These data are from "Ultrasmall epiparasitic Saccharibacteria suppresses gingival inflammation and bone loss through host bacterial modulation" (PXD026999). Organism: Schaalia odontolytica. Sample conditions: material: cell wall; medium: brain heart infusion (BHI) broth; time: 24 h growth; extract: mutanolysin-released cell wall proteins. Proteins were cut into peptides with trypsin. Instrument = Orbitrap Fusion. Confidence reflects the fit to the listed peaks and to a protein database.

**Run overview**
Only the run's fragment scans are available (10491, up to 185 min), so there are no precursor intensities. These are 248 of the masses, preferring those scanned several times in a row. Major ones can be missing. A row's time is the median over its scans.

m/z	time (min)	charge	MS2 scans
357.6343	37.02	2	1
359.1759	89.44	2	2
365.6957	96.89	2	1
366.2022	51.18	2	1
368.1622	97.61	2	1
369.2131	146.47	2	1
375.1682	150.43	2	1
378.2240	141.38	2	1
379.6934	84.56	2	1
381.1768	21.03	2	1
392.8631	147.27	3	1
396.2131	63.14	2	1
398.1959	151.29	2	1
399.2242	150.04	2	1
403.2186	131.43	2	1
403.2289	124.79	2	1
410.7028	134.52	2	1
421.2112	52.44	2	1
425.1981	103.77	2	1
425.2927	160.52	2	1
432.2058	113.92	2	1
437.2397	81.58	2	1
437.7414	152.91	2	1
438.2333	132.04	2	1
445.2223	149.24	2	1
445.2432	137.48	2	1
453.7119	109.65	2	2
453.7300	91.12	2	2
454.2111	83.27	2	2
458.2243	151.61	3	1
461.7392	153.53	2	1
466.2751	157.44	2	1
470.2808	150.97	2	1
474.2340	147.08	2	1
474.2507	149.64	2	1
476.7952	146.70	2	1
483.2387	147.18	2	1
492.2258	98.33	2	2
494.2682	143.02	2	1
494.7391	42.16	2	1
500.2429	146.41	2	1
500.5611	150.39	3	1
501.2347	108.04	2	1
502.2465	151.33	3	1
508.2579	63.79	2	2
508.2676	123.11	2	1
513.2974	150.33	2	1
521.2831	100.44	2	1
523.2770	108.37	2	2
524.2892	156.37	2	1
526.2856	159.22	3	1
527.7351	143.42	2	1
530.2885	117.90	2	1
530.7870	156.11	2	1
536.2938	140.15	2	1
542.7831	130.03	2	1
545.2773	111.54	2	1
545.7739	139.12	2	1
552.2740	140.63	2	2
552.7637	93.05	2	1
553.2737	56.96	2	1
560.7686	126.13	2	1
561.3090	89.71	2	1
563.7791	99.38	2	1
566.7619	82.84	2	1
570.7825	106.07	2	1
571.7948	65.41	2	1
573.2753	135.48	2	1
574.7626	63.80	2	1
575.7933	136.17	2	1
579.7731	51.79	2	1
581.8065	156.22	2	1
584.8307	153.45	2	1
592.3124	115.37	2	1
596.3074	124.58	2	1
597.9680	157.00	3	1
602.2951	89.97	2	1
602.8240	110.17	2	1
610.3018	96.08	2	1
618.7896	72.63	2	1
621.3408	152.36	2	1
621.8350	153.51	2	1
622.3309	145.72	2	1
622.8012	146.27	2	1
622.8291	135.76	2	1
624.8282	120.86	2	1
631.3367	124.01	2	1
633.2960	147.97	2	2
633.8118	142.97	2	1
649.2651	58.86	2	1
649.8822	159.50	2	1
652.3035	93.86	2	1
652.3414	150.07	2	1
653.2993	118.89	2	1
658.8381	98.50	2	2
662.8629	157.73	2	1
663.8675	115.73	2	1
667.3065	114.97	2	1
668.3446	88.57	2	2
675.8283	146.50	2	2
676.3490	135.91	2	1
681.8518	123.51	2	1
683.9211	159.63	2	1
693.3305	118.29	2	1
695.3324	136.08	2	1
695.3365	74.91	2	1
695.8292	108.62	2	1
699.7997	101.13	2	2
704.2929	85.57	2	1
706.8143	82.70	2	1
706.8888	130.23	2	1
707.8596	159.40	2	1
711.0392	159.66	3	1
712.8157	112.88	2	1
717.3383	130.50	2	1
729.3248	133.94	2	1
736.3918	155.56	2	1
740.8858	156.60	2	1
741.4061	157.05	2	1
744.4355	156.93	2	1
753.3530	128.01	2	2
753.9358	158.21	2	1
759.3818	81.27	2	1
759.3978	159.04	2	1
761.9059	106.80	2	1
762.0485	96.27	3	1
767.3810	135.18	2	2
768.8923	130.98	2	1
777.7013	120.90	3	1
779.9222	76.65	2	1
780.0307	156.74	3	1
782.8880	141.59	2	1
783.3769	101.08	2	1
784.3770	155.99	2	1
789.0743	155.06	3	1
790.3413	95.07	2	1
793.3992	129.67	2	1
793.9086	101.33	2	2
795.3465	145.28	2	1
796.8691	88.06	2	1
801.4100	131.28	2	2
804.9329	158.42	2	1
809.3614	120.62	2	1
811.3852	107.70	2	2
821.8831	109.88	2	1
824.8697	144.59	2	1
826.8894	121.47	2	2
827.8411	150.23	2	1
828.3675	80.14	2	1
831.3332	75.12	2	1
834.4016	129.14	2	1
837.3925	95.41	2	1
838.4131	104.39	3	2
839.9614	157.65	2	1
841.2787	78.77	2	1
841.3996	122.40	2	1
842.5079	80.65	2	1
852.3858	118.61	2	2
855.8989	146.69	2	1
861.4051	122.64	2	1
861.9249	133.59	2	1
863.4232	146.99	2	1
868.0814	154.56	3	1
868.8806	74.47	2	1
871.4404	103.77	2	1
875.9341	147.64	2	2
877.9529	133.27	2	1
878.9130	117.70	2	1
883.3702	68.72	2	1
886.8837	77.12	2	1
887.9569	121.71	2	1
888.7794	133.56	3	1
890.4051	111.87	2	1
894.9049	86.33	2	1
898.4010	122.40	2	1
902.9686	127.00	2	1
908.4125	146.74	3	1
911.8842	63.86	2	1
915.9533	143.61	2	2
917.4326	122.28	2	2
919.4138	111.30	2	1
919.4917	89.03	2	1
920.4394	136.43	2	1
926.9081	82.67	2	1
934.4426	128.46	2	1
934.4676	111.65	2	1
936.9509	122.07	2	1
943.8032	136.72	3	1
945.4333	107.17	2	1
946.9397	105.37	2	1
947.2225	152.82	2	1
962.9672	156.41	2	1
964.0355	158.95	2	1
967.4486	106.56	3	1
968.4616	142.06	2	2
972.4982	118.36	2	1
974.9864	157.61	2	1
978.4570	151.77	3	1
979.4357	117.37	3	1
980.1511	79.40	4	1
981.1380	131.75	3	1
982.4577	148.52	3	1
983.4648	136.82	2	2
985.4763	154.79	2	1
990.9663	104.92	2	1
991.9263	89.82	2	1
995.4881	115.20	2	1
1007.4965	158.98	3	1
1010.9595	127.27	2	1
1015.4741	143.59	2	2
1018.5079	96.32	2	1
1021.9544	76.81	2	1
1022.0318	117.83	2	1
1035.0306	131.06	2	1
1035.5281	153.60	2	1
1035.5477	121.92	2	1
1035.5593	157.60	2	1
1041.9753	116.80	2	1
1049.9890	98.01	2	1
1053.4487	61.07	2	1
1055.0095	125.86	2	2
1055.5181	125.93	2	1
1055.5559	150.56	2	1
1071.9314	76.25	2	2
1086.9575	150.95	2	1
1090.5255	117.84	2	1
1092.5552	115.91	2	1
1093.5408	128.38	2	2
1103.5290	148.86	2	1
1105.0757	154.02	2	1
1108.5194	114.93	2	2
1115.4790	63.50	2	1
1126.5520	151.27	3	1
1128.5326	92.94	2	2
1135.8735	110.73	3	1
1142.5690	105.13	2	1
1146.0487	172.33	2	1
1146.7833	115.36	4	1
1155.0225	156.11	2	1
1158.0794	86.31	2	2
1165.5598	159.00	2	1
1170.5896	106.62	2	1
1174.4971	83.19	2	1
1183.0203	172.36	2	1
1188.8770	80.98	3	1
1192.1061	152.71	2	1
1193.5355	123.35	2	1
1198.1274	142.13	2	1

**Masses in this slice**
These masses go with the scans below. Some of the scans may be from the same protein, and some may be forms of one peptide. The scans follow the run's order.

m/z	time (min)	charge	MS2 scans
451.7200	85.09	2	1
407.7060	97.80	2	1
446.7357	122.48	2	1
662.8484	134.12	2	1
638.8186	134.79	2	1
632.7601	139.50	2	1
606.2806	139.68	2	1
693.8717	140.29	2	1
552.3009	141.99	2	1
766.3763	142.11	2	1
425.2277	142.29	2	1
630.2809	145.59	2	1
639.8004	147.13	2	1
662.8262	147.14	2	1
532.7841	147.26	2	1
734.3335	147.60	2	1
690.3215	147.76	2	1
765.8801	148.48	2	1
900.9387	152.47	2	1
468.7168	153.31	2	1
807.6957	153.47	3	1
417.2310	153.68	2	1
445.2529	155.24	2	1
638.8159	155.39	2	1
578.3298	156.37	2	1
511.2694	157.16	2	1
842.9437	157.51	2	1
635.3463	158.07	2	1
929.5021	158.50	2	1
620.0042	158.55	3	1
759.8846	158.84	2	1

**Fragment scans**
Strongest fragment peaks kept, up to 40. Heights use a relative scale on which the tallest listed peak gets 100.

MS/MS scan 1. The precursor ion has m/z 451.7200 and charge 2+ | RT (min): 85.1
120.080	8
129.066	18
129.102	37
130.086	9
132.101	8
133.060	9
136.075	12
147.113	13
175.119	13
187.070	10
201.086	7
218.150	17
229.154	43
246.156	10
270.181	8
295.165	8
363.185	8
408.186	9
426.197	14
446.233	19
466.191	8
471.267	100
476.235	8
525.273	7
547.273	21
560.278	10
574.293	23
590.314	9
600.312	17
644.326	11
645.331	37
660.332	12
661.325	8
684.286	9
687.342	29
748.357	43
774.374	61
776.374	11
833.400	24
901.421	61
Leading candidate: GASSEPAQR
Estimated probability: 95%
From: 6-phosphogluconate dehydrogenase, decarboxylating (CYJ22_08585, A0A2I1HYG0)
Assignments: 175.119 y1; 471.267 y4; 600.312 y5; 687.342 y6; 774.374 y7; 129.066 b2; 426.197 internal EPAQ

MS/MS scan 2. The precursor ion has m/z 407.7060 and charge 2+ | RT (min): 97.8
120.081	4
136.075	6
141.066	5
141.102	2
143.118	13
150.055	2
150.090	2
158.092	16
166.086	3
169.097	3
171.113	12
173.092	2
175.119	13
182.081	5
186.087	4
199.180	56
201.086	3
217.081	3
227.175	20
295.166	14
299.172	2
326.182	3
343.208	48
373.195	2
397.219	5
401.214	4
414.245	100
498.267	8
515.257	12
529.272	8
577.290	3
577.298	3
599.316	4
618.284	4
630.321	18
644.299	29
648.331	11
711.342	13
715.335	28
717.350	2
Leading candidate: VAEGDPAR
Estimated probability: 85%
Close rivals: something unlisted 15%
Assignments: 175.119 y1; 343.208 y3; 515.257 y5; 644.299 y6; 715.335 y7; 171.113 b2; 158.092 y1-NH3; 326.182 y3-NH3; 143.118 a2

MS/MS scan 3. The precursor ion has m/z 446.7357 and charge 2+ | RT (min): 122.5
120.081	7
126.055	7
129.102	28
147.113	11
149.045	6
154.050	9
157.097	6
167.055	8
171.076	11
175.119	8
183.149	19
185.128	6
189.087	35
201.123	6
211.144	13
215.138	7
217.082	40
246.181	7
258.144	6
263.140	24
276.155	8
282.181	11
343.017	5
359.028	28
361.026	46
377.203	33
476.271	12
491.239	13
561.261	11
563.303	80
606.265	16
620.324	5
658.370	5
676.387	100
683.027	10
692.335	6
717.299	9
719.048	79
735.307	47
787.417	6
Leading candidate: SEISVTEK
Estimated probability: 99%
From: Ribonucleoside-diphosphate reductase (nrdE, A0A857A7L4)
Assignments: 147.113 y1; 276.155 y2; 377.203 y3; 476.271 y4; 563.303 y5; 676.387 y6; 217.082 b2; 129.102 y1-H2O; 258.144 y2-H2O; 658.370 y6-H2O; 787.417 y7-H2O; 189.087 a2; 201.123 internal IS

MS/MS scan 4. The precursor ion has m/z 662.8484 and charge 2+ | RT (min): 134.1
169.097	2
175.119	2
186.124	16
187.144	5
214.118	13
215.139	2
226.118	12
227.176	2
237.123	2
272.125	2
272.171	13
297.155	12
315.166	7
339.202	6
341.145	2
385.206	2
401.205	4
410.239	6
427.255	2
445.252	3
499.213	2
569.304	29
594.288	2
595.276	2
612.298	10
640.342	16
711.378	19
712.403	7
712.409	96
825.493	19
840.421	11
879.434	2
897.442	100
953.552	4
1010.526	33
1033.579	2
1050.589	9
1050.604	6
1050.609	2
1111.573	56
Leading candidate: NVTIGEAAPAEPR
Estimated probability: 99%
From: DUF3618 domain-containing protein (APY09_01810, A0A0V8RYK5)
Assignments: 175.119 y1; 272.171 y2; 569.304 y5; 640.342 y6; 711.378 y7; 840.421 y8; 897.442 y9; 1010.526 y10; 1111.573 y11; 214.118 b2; 315.166 b3; 879.434 y9-H2O; 297.155 b3-H2O; 410.239 b4-H2O; 186.124 a2; 169.097 internal AP; 187.144 internal TI-CO; 215.139 internal TI; 272.125 internal EAA; 401.205 internal TIGE

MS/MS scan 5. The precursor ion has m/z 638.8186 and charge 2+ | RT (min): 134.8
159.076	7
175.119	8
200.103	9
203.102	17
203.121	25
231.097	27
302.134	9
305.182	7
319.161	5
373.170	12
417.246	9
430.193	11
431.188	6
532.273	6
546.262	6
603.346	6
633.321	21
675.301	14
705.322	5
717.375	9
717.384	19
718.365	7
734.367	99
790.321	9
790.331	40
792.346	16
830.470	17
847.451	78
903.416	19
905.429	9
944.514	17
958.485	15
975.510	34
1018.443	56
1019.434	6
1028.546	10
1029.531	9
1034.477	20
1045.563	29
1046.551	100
Leading candidate: TEAQITTDLER
Estimated probability: 90%
From: DUF3618 domain-containing protein (APY09_01810, A0A0V8RYK5)
Assignments: 175.119 y1; 417.246 y3; 532.273 y4; 633.321 y5; 734.367 y6; 847.451 y7; 975.510 y8; 1046.551 y9; 231.097 b2; 302.134 b3; 430.193 b4; 958.485 y8-NH3; 1028.546 y9-H2O; 1029.531 y9-NH3; 203.102 a2; 200.103 internal AQ

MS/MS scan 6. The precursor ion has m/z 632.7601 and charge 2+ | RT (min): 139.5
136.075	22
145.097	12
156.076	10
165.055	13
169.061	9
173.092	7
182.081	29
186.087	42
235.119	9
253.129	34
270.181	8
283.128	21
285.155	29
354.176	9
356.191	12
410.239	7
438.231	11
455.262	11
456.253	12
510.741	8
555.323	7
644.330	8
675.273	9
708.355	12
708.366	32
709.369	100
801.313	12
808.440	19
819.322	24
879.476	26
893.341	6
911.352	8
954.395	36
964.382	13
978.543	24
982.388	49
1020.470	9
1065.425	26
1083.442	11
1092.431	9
Leading candidate: TAYDHSSGYTY
Estimated probability: 99%
From: MFS transporter permease (APY09_05110, A0A0V8RS58)
Assignments: 182.081 y1; 283.128 y2; 1092.431 y9; 173.092 b2; 675.273 b6; 819.322 b8; 982.388 b9; 1083.442 b10; 911.352 y8-H2O; 801.313 b8-H2O; 964.382 b9-H2O; 1065.425 b10-H2O; 145.097 a2; 954.395 a9; 136.075 immonium Y

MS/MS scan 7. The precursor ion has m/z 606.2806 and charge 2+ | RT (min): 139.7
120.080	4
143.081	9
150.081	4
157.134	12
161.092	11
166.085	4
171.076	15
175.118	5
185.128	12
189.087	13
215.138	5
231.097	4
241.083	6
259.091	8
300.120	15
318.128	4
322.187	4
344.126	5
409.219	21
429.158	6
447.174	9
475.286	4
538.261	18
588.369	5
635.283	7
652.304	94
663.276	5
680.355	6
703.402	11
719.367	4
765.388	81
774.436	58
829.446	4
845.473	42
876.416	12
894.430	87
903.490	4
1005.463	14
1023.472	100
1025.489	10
Leading candidate: STEEINESFR
Estimated probability: 99%
From: Ribonucleoside-diphosphate reductase subunit beta (nrdF, A0A857A795)
Assignments: 175.118 y1; 322.187 y2; 409.219 y3; 538.261 y4; 652.304 y5; 765.388 y6; 894.430 y7; 1023.472 y8; 189.087 b2; 318.128 b3; 447.174 b4; 635.283 y5-NH3; 876.416 y7-H2O; 1005.463 y8-H2O; 171.076 b2-H2O; 300.120 b3-H2O; 429.158 b4-H2O; 161.092 a2; 231.097 internal TE; 241.083 internal EE-H2O; 259.091 internal EE; 120.080 immonium F

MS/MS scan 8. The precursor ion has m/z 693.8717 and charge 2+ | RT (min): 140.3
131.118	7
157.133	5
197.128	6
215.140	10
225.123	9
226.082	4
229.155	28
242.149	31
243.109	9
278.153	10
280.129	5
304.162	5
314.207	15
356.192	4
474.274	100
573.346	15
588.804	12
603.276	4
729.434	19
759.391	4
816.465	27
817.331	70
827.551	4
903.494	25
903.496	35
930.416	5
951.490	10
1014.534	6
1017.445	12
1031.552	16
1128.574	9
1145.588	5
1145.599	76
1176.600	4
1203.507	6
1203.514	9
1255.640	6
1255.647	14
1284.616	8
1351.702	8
Leading candidate: IQNQSSGVVPVMK
Estimated probability: 99%
From: Ribonucleoside-diphosphate reductase (nrdE, A0A857A7L4)
Assignments: 278.153 y2; 474.274 y4; 573.346 y5; 729.434 y7; 816.465 y8; 903.496 y9; 1031.552 y10; 1145.599 y11; 242.149 b2; 356.192 b3; 1014.534 y10-NH3; 1128.574 y11-NH3; 1255.647 y12-H2O; 225.123 b2-NH3; 197.128 internal VP; 243.109 internal QN

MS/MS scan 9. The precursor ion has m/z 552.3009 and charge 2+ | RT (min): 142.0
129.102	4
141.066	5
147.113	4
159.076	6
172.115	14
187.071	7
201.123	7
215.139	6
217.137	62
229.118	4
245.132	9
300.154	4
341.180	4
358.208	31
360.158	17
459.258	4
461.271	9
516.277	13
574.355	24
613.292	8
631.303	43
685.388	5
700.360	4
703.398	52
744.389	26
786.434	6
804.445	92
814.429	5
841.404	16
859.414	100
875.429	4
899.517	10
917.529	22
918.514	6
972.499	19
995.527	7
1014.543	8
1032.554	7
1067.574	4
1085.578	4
Leading candidate: ADLTELNTVK
Estimated probability: 99%
From: Large ribosomal subunit protein bL32 (rpmF, A0A0V8RT84)
Assignments: 147.113 y1; 461.271 y4; 574.355 y5; 703.398 y6; 804.445 y7; 917.529 y8; 1032.554 y9; 187.071 b2; 300.154 b3; 129.102 y1-H2O; 685.388 y6-H2O; 786.434 y7-H2O; 899.517 y8-H2O; 1014.543 y9-H2O; 159.076 a2

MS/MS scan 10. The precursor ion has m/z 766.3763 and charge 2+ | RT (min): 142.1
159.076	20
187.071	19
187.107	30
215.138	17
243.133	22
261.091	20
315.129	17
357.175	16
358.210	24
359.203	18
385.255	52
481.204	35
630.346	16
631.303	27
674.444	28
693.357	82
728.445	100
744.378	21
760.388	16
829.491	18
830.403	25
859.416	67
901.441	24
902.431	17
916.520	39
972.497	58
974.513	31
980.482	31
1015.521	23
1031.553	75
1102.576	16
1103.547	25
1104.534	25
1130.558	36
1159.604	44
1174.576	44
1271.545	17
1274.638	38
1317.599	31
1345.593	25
Leading candidate: N[+0.9840]AADGADSTPFVPLR
Estimated probability: 95%
From: MFS transporter permease (APY09_05110, A0A0V8RS58)
Assignments: 385.255 y3; 728.445 y6; 829.491 y7; 916.520 y8; 1031.553 y9; 1102.576 y10; 1159.604 y11; 1274.638 y12; 187.071 b2; 159.076 a2; 315.129 internal AADG

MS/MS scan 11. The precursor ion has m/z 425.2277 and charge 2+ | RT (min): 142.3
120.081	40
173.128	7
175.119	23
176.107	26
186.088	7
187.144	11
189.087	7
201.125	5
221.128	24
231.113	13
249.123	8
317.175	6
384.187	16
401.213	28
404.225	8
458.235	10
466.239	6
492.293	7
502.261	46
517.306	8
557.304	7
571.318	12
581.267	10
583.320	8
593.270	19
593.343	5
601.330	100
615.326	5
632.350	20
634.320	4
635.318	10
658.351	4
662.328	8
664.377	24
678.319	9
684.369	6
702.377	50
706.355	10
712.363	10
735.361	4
Leading candidate: TIEM[+15.9949]AIR
Estimated probability: 90%
From: Ribonucleoside-diphosphate reductase (nrdE, A0A857A7L4)
Assignments: 175.119 y1; 635.318 y5; 571.318 y5-CH4SO; 187.144 a2

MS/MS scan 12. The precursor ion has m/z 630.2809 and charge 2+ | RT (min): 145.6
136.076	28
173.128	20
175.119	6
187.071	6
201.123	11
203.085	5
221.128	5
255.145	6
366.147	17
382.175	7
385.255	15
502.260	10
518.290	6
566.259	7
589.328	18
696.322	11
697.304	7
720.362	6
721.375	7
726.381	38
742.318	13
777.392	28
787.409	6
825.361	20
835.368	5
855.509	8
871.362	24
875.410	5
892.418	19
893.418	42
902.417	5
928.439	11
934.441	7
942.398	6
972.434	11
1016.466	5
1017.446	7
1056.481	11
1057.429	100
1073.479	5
Leading candidate: GETFEGFEESK
Estimated probability: 90%
From: Ribonucleoside-diphosphate reductase (nrdE, A0A857A7L4)
Assignments: 696.322 y6; 825.361 y7; 972.434 y8; 1073.479 y9; 187.071 b2

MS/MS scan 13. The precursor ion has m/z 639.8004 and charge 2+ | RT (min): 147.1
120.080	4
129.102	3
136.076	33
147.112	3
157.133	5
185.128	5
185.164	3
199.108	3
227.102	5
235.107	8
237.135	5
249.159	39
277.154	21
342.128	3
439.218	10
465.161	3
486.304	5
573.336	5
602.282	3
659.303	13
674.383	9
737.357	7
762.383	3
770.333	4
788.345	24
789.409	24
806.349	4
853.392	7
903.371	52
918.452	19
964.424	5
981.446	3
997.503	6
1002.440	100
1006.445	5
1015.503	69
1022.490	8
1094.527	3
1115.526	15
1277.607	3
Leading candidate: YLVDEGYYEK
Estimated probability: 99%
From: Ribonucleoside-diphosphate reductase (nrdE, A0A857A7L4)
Assignments: 147.112 y1; 439.218 y3; 602.282 y4; 659.303 y5; 788.345 y6; 903.371 y7; 1002.440 y8; 1115.526 y9; 277.154 b2; 129.102 y1-H2O; 770.333 y6-H2O; 249.159 a2; 465.161 internal DEGY; 136.076 immonium Y

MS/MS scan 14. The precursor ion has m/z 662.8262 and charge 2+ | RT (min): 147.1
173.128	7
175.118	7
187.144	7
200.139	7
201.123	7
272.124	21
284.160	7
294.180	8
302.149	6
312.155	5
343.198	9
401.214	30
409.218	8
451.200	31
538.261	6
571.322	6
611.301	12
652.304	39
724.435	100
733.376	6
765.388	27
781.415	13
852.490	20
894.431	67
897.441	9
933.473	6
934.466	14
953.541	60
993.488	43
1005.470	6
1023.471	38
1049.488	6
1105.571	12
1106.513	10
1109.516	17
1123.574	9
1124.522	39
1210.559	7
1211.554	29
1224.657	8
Compared with scan 7, the neutral mass is about 113.09 Da heavier. The peaks in common include that scan's y1, y3, y4, y5, y6, y7 and y8.
Leading candidate: LSTEEINESFR
Estimated probability: 99%
From: Ribonucleoside-diphosphate reductase subunit beta (nrdF, A0A857A795)
Assignments: 175.118 y1; 409.218 y3; 538.261 y4; 652.304 y5; 765.388 y6; 894.431 y7; 1023.471 y8; 1124.522 y9; 1211.554 y10; 201.123 b2; 1005.470 y8-H2O; 1106.513 y9-H2O; 284.160 b3-H2O; 173.128 a2

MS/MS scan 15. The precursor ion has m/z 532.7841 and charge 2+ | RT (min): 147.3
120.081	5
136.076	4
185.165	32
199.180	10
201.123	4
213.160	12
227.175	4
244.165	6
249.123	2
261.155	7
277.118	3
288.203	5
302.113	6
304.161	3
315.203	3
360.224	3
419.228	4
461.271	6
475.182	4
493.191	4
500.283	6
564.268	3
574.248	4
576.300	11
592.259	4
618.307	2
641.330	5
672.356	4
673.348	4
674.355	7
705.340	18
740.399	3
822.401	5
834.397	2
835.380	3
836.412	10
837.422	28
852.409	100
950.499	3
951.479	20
Leading candidate: IVFEDTVNK
Estimated probability: 99%
From: Ribonucleoside-diphosphate reductase (nrdE, A0A857A7L4)
Assignments: 261.155 y2; 461.271 y4; 576.300 y5; 852.409 y7; 951.479 y8; 213.160 b2; 360.224 b3; 705.340 b6; 834.397 y7-H2O; 835.380 y7-NH3; 185.165 a2; 201.123 internal TV; 249.123 internal FE-CO; 277.118 internal FE; 493.191 internal FEDT; 120.081 immonium F

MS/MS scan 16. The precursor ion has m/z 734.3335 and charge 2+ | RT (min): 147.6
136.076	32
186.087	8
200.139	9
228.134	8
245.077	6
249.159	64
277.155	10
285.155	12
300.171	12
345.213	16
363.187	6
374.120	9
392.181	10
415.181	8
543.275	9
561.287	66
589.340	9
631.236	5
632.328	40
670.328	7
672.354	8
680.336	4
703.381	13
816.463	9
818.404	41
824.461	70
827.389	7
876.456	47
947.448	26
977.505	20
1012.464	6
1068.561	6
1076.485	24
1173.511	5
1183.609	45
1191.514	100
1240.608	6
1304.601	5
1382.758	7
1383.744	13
Leading candidate: YIDEEWAPTTDK
Estimated probability: 99%
From: Ribonucleoside-diphosphate reductase (nrdE, A0A857A7L4)
Assignments: 363.187 y3; 561.287 y5; 632.328 y6; 818.404 y7; 947.448 y8; 1076.485 y9; 1191.514 y10; 1304.601 y11; 277.155 b2; 392.181 b3; 543.275 y5-H2O; 1173.511 y10-H2O; 249.159 a2; 245.077 internal DE; 374.120 internal DEE; 415.181 internal PTTD; 136.076 immonium Y

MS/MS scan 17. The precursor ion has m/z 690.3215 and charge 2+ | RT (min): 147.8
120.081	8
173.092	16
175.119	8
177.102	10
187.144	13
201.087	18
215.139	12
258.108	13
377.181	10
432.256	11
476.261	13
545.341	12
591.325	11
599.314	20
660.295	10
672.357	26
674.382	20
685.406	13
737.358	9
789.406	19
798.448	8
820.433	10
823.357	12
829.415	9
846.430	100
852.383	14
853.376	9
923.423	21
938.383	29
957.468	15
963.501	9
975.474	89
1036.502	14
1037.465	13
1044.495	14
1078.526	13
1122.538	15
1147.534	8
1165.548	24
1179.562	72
Leading candidate: AEGFEGDELSAVR
Estimated probability: 90%
From: MFS transporter permease (APY09_05110, A0A0V8RS58)
Assignments: 175.119 y1; 432.256 y4; 545.341 y5; 674.382 y6; 789.406 y7; 846.430 y8; 975.474 y9; 1122.538 y10; 1179.562 y11; 201.087 b2; 258.108 b3; 957.468 y9-H2O; 173.092 a2; 120.081 immonium F

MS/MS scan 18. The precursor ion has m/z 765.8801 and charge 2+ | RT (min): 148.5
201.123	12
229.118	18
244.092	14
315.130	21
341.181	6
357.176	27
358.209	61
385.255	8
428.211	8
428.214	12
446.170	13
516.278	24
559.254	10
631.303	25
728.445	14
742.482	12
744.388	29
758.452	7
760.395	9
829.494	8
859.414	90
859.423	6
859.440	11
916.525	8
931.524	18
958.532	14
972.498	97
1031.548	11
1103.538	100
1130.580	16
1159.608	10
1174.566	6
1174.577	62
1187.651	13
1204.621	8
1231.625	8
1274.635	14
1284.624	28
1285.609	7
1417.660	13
Against scan 10, this peptide measures about 0.99 Da lighter. Recurring here: that scan's y3, y6, y7, y8, y9, y11 and y12.
Leading candidate: NAADGADSTPFVPLR
Estimated probability: 90%
From: MFS transporter permease (APY09_05110, A0A0V8RS58)
Assignments: 385.255 y3; 728.445 y6; 829.494 y7; 916.525 y8; 1031.548 y9; 516.278 y9++; 1159.608 y11; 1274.635 y12

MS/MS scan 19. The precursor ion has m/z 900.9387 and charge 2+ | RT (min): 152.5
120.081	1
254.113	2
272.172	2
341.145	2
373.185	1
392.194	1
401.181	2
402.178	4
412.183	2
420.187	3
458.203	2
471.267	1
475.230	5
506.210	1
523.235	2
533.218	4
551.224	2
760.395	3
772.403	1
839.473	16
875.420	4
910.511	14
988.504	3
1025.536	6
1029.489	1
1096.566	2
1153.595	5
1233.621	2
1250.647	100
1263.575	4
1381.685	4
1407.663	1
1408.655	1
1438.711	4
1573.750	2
Leading candidate: SGAFGMPGADAPTGLAQPR
Estimated probability: 99%
From: NADH-quinone oxidoreductase subunit J (CYJ22_01460, A0A2I1I267)
Assignments: 272.172 y2; 471.267 y4; 839.473 y8; 910.511 y9; 1025.536 y10; 1096.566 y11; 1153.595 y12; 1250.647 y13; 1381.685 y14; 1438.711 y15; 420.187 b5; 551.224 b6; 1233.621 y13-NH3; 402.178 b5-H2O; 533.218 b6-H2O; 392.194 a5; 523.235 a6; 341.145 internal PGAD; 412.183 internal PGADA; 120.081 immonium F

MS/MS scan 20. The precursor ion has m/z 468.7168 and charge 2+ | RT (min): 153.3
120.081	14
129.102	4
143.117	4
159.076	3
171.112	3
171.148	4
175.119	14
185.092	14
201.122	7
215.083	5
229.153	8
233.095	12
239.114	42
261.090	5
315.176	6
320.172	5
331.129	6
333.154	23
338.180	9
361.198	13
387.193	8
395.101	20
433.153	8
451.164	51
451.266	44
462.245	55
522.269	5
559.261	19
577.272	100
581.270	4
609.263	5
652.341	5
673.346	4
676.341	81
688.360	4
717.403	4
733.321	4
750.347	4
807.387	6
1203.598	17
Leading candidate: EMVDTWR
Estimated probability: 99%
From: MFS transporter permease (APY09_05110, A0A0V8RS58)
Assignments: 175.119 y1; 361.198 y2; 462.245 y3; 577.272 y4; 676.341 y5; 807.387 y6; 261.090 b2; 559.261 y4-H2O; 233.095 a2

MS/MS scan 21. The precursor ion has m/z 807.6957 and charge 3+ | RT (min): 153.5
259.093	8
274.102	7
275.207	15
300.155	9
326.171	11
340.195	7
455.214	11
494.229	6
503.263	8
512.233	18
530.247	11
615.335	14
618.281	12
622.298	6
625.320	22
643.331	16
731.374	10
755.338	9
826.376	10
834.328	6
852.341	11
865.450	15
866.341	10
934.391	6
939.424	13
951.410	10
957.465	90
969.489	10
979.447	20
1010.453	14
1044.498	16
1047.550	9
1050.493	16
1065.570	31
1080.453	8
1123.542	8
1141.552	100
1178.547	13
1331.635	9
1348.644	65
Leading candidate: AENYTDTGVEEAPSPELDYHAL
Estimated probability: 90%
From: Ribonucleoside-diphosphate reductase (nrdE, A0A857A7L4)
Assignments: 340.195 y3; 503.263 y4; 618.281 y5; 731.374 y6; 957.465 y8; 1044.498 y9; 1141.552 y10; 852.341 b8; 951.410 b9; 1080.453 b10; 1123.542 y10-H2O; 834.328 b8-H2O; 934.391 b9-NH3; 259.093 internal EE; 274.102 internal DTG; 455.214 internal PELD; 755.338 internal PELDYH

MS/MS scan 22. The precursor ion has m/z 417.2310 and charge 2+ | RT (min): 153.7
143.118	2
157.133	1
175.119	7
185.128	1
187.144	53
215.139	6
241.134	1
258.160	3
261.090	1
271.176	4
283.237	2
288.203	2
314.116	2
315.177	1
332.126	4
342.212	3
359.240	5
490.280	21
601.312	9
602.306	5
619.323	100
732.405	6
Leading candidate: TIEMAIR
Estimated probability: 99%
From: Ribonucleoside-diphosphate reductase (nrdE, A0A857A7L4)
Assignments: 175.119 y1; 288.203 y2; 359.240 y3; 490.280 y4; 619.323 y5; 732.405 y6; 215.139 b2; 271.176 y2-NH3; 342.212 y3-NH3; 601.312 y5-H2O; 187.144 a2; 157.133 internal AI-CO; 185.128 internal AI; 261.090 internal EM; 314.116 internal EMA-H2O; 332.126 internal EMA

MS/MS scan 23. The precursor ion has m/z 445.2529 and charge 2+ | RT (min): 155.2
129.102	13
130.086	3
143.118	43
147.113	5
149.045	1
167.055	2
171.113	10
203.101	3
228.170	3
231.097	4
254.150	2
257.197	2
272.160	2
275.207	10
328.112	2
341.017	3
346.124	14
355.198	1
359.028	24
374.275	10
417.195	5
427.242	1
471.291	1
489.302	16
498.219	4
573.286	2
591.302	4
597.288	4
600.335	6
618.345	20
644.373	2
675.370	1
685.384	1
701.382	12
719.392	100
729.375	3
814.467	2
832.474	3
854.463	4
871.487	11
Leading candidate: GLTEDVKK
Estimated probability: 99%
From: Ribonucleoside-diphosphate reductase subunit beta (nrdF, A0A857A795)
Assignments: 147.113 y1; 275.207 y2; 374.275 y3; 489.302 y4; 618.345 y5; 719.392 y6; 832.474 y7; 171.113 b2; 272.160 b3; 129.102 y1-H2O; 130.086 y1-NH3; 257.197 y2-H2O; 471.291 y4-H2O; 600.335 y5-H2O; 701.382 y6-H2O; 814.467 y7-H2O; 254.150 b3-H2O; 498.219 b5-H2O; 597.288 b6-H2O; 143.118 a2; 203.101 internal TE-CO; 228.170 internal VK; 231.097 internal TE; 328.112 internal TED-H2O; 346.124 internal TED

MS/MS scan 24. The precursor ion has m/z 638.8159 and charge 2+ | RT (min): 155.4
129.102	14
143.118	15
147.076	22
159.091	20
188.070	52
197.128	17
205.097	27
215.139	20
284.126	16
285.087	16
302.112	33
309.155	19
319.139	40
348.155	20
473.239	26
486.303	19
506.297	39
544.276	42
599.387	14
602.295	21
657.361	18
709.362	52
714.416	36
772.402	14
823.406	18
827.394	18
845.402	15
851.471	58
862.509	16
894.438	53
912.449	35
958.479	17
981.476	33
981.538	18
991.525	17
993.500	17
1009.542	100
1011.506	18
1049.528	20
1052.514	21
Leading candidate: ATEPVFEAINW
Estimated probability: 85%
Close rivals: something unlisted 15%
From: Ribonucleoside-diphosphate reductase subunit beta (nrdF, A0A857A795)
Assignments: 205.097 y1; 319.139 y2; 845.402 b8; 958.479 b9; 302.112 y2-NH3; 284.126 b3-H2O; 827.394 b8-H2O; 159.091 immonium W

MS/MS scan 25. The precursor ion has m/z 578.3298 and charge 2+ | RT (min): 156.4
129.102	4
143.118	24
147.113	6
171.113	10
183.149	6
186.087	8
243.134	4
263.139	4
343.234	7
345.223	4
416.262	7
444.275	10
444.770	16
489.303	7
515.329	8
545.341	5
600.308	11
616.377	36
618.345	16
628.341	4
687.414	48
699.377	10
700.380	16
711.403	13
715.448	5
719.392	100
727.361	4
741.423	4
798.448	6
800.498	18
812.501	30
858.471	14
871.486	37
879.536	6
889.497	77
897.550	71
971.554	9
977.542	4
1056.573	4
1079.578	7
Leading candidate: SGNPLATVAGLR
Estimated probability: 99%
From: Glutamate-1-semialdehyde 2,1-aminomutase (hemL, A0A2X0U0D7)
Assignments: 345.223 y3; 416.262 y4; 515.329 y5; 616.377 y6; 687.414 y7; 800.498 y8; 897.550 y9; 879.536 y9-H2O

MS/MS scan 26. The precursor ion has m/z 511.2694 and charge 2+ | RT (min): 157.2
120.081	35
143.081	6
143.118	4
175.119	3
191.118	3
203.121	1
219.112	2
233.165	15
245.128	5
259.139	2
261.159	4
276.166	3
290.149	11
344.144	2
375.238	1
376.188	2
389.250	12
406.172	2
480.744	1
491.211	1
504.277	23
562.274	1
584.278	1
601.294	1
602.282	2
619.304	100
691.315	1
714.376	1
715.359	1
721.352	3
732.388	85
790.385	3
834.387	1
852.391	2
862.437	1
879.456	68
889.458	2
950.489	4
Leading candidate: AAFLDDITR
Estimated probability: 99%
From: 6-phosphogluconate dehydrogenase, decarboxylating (CYJ22_08585, A0A2I1HYG0)
Assignments: 175.119 y1; 276.166 y2; 389.250 y3; 504.277 y4; 619.304 y5; 732.388 y6; 879.456 y7; 950.489 y8; 143.081 b2; 290.149 b3; 259.139 y2-NH3; 601.294 y5-H2O; 602.282 y5-NH3; 714.376 y6-H2O; 715.359 y6-NH3; 862.437 y7-NH3; 191.118 internal AF-CO; 219.112 internal AF; 233.165 internal FL-CO; 261.159 internal FL; 344.144 internal LDD; 376.188 internal FLD; 491.211 internal FLDD; 120.081 immonium F

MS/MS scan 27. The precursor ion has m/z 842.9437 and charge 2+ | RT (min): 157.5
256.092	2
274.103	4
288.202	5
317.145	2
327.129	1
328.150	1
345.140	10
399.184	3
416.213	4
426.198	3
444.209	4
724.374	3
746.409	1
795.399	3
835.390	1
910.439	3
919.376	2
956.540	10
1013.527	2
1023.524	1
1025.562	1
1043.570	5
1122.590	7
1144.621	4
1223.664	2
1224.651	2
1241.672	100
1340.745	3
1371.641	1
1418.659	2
Leading candidate: GTDAVPTSPLTLEDLR
Estimated probability: 99%
From: MFS transporter permease (APY09_05110, A0A0V8RS58)
Assignments: 288.202 y2; 746.409 y6; 956.540 y8; 1043.570 y9; 1144.621 y10; 1241.672 y11; 1340.745 y12; 274.103 b3; 345.140 b4; 444.209 b5; 1025.562 y9-H2O; 1223.664 y11-H2O; 1224.651 y11-NH3; 256.092 b3-H2O; 327.129 b4-H2O; 426.198 b5-H2O; 317.145 a4; 416.213 a5

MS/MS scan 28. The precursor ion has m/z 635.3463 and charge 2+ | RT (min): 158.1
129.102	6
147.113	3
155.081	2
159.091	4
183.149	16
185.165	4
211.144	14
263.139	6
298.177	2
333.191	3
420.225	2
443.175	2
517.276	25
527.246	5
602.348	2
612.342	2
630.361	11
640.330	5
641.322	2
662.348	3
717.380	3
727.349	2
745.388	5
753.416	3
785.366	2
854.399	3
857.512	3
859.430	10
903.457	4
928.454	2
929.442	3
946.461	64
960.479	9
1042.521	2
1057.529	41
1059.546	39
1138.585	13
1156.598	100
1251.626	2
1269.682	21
Leading candidate: IPLSNDLPSWK
Estimated probability: 99%
From: Ribonucleoside-diphosphate reductase subunit beta (nrdF, A0A857A795)
Assignments: 147.113 y1; 333.191 y2; 420.225 y3; 517.276 y4; 630.361 y5; 745.388 y6; 859.430 y7; 946.461 y8; 1059.546 y9; 1156.598 y10; 211.144 b2; 640.330 b6; 753.416 b7; 129.102 y1-H2O; 928.454 y8-H2O; 929.442 y8-NH3; 1042.521 y9-NH3; 1138.585 y10-H2O; 183.149 a2; 1269.682 precursor; 298.177 internal PLS; 527.246 internal PLSND; 159.091 immonium W

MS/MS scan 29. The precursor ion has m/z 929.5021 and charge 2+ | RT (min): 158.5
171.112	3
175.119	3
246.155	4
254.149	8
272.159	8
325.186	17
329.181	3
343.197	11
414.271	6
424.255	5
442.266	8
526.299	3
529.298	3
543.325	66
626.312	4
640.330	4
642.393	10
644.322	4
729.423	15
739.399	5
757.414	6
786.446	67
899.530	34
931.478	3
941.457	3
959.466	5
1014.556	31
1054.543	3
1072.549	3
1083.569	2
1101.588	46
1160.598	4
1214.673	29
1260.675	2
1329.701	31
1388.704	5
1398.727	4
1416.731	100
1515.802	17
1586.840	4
Leading candidate: GLTAVSDLSDIGSVPSIAR
Estimated probability: 99%
From: Ribonucleoside-diphosphate reductase (nrdE, A0A857A7L4)
Assignments: 175.119 y1; 246.155 y2; 543.325 y5; 642.393 y6; 729.423 y7; 786.446 y8; 899.530 y9; 1014.556 y10; 1101.588 y11; 1214.673 y12; 1329.701 y13; 1416.731 y14; 1515.802 y15; 1586.840 y16; 171.112 b2; 272.159 b3; 343.197 b4; 442.266 b5; 529.298 b6; 644.322 b7; 757.414 b8; 959.466 b10; 1072.549 b11; 526.299 y5-NH3; 1083.569 y11-H2O; 1398.727 y14-H2O; 254.149 b3-H2O; 325.186 b4-H2O; 424.255 b5-H2O; 626.312 b7-H2O; 739.399 b8-H2O; 941.457 b10-H2O; 1054.543 b11-H2O; 414.271 a5; 931.478 a10

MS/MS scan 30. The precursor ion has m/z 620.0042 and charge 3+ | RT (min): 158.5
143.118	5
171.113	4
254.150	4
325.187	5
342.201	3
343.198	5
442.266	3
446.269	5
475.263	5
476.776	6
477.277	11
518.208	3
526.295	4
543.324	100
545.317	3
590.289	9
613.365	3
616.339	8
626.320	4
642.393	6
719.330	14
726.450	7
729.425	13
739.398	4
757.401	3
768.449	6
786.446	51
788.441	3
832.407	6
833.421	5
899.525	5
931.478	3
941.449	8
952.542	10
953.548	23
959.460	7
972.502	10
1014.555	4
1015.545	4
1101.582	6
Same neutral mass as scan 29, at another charge and at about the same time. Recurring here: that scan's b10, y5, y6, y7, y8, y9, y10 and y11.
Leading candidate: GLTAVSDLSDIGSVPSIAR
Estimated probability: 99%
From: Ribonucleoside-diphosphate reductase (nrdE, A0A857A7L4)
Assignments: 446.269 y4; 543.324 y5; 642.393 y6; 729.425 y7; 786.446 y8; 899.525 y9; 1014.555 y10; 1101.582 y11; 171.113 b2; 343.198 b4; 442.266 b5; 757.401 b8; 959.460 b10; 526.295 y5-NH3; 254.150 b3-H2O; 325.187 b4-H2O; 739.398 b8-H2O; 941.449 b10-H2O; 143.118 a2; 931.478 a10

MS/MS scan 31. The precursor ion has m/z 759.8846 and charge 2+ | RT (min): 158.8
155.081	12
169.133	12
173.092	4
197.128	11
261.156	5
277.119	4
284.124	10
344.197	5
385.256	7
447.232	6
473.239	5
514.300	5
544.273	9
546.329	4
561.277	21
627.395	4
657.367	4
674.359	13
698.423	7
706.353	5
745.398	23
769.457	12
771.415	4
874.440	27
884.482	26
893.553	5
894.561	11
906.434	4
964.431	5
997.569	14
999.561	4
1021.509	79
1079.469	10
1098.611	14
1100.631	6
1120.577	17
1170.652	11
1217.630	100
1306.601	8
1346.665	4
Leading candidate: ATEPVFEAINWNK
Estimated probability: 99%
From: Ribonucleoside-diphosphate reductase subunit beta (nrdF, A0A857A795)
Assignments: 261.156 y2; 447.232 y3; 561.277 y4; 674.359 y5; 745.398 y6; 874.440 y7; 1021.509 y8; 1120.577 y9; 1217.630 y10; 1346.665 y11; 173.092 b2; 155.081 b2-H2O; 284.124 b3-H2O; 169.133 internal PV-CO; 197.128 internal PV; 277.119 internal FE; 344.197 internal PVF; 473.239 internal EPVF; 544.273 internal PVFEA

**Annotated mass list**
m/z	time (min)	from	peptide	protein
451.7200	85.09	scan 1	GASSEPAQR	6-phosphogluconate dehydrogenase, decarboxylating (A0A2I1HYG0)
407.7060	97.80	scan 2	VAEGDPAR	-
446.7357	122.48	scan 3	SEISVTEK	nrdE
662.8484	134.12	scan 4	NVTIGEAAPAEPR	DUF3618 domain-containing protein (A0A0V8RYK5)
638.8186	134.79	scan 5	TEAQITTDLER	DUF3618 domain-containing protein (A0A0V8RYK5)
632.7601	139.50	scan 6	TAYDHSSGYTY	MFS transporter permease (A0A0V8RS58)
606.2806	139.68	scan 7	STEEINESFR	nrdF
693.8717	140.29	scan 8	IQNQSSGVVPVMK	nrdE
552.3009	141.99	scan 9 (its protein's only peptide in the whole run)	ADLTELNTVK	rpmF (rests on one peptide)
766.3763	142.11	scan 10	N[+0.9840]AADGADSTPFVPLR	MFS transporter permease (A0A0V8RS58)
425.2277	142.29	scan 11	TIEM[+15.9949]AIR	nrdE
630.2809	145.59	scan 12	GETFEGFEESK	nrdE
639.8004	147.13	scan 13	YLVDEGYYEK	nrdE
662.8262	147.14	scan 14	LSTEEINESFR	nrdF
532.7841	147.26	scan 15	IVFEDTVNK	nrdE
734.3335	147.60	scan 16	YIDEEWAPTTDK	nrdE
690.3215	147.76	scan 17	AEGFEGDELSAVR	MFS transporter permease (A0A0V8RS58)
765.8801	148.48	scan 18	NAADGADSTPFVPLR	MFS transporter permease (A0A0V8RS58)
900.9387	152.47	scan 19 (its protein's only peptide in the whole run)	SGAFGMPGADAPTGLAQPR	NADH-quinone oxidoreductase subunit J (A0A2I1I267) (rests on one peptide)
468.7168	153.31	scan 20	EMVDTWR	MFS transporter permease (A0A0V8RS58)
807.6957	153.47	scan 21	AENYTDTGVEEAPSPELDYHAL	nrdE
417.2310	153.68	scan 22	TIEMAIR	nrdE
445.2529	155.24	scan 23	GLTEDVKK	nrdF
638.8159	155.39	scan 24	ATEPVFEAINW	nrdF
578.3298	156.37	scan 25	SGNPLATVAGLR	hemL
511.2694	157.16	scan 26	AAFLDDITR	6-phosphogluconate dehydrogenase, decarboxylating (A0A2I1HYG0)
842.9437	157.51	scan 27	GTDAVPTSPLTLEDLR	MFS transporter permease (A0A0V8RS58)
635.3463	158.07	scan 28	IPLSNDLPSWK	nrdF
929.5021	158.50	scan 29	GLTAVSDLSDIGSVPSIAR	nrdE
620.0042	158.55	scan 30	GLTAVSDLSDIGSVPSIAR	nrdE
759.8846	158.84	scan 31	ATEPVFEAINWNK	nrdF

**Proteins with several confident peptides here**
- Scans 1 and 26: 2 peptides of 6-phosphogluconate dehydrogenase, decarboxylating (CYJ22_08585, A0A2I1HYG0). These scans cover residues 296-304 and 379-387 of its 488 residues.
- Scans 3, 8, 11, 12, 13, 15, 16, 21, 22, 29 and 30: 9 peptides of Ribonucleoside-diphosphate reductase (nrdE, A0A857A7L4). These scans cover residues 2-23, 69-78, 228-240, 327-334, 370-378, 438-463, 521-531 and 541-552 of its 718 residues.
- Scans 4 and 5: 2 peptides of DUF3618 domain-containing protein (APY09_01810, A0A0V8RYK5). These scans cover residues 9-32 of its 142 residues.
- Scans 6, 10, 17, 18, 20 and 27: 5 peptides of MFS transporter permease (APY09_05110, A0A0V8RS58). These scans cover residues 2-28, 57-63, 128-142 and 160-172 of its 197 residues.
- Scans 7, 14, 23, 24, 28 and 31: 6 peptides of Ribonucleoside-diphosphate reductase subunit beta (nrdF, A0A857A795). These scans cover residues 2-14, 37-47, 114-124 and 246-253 of its 320 residues.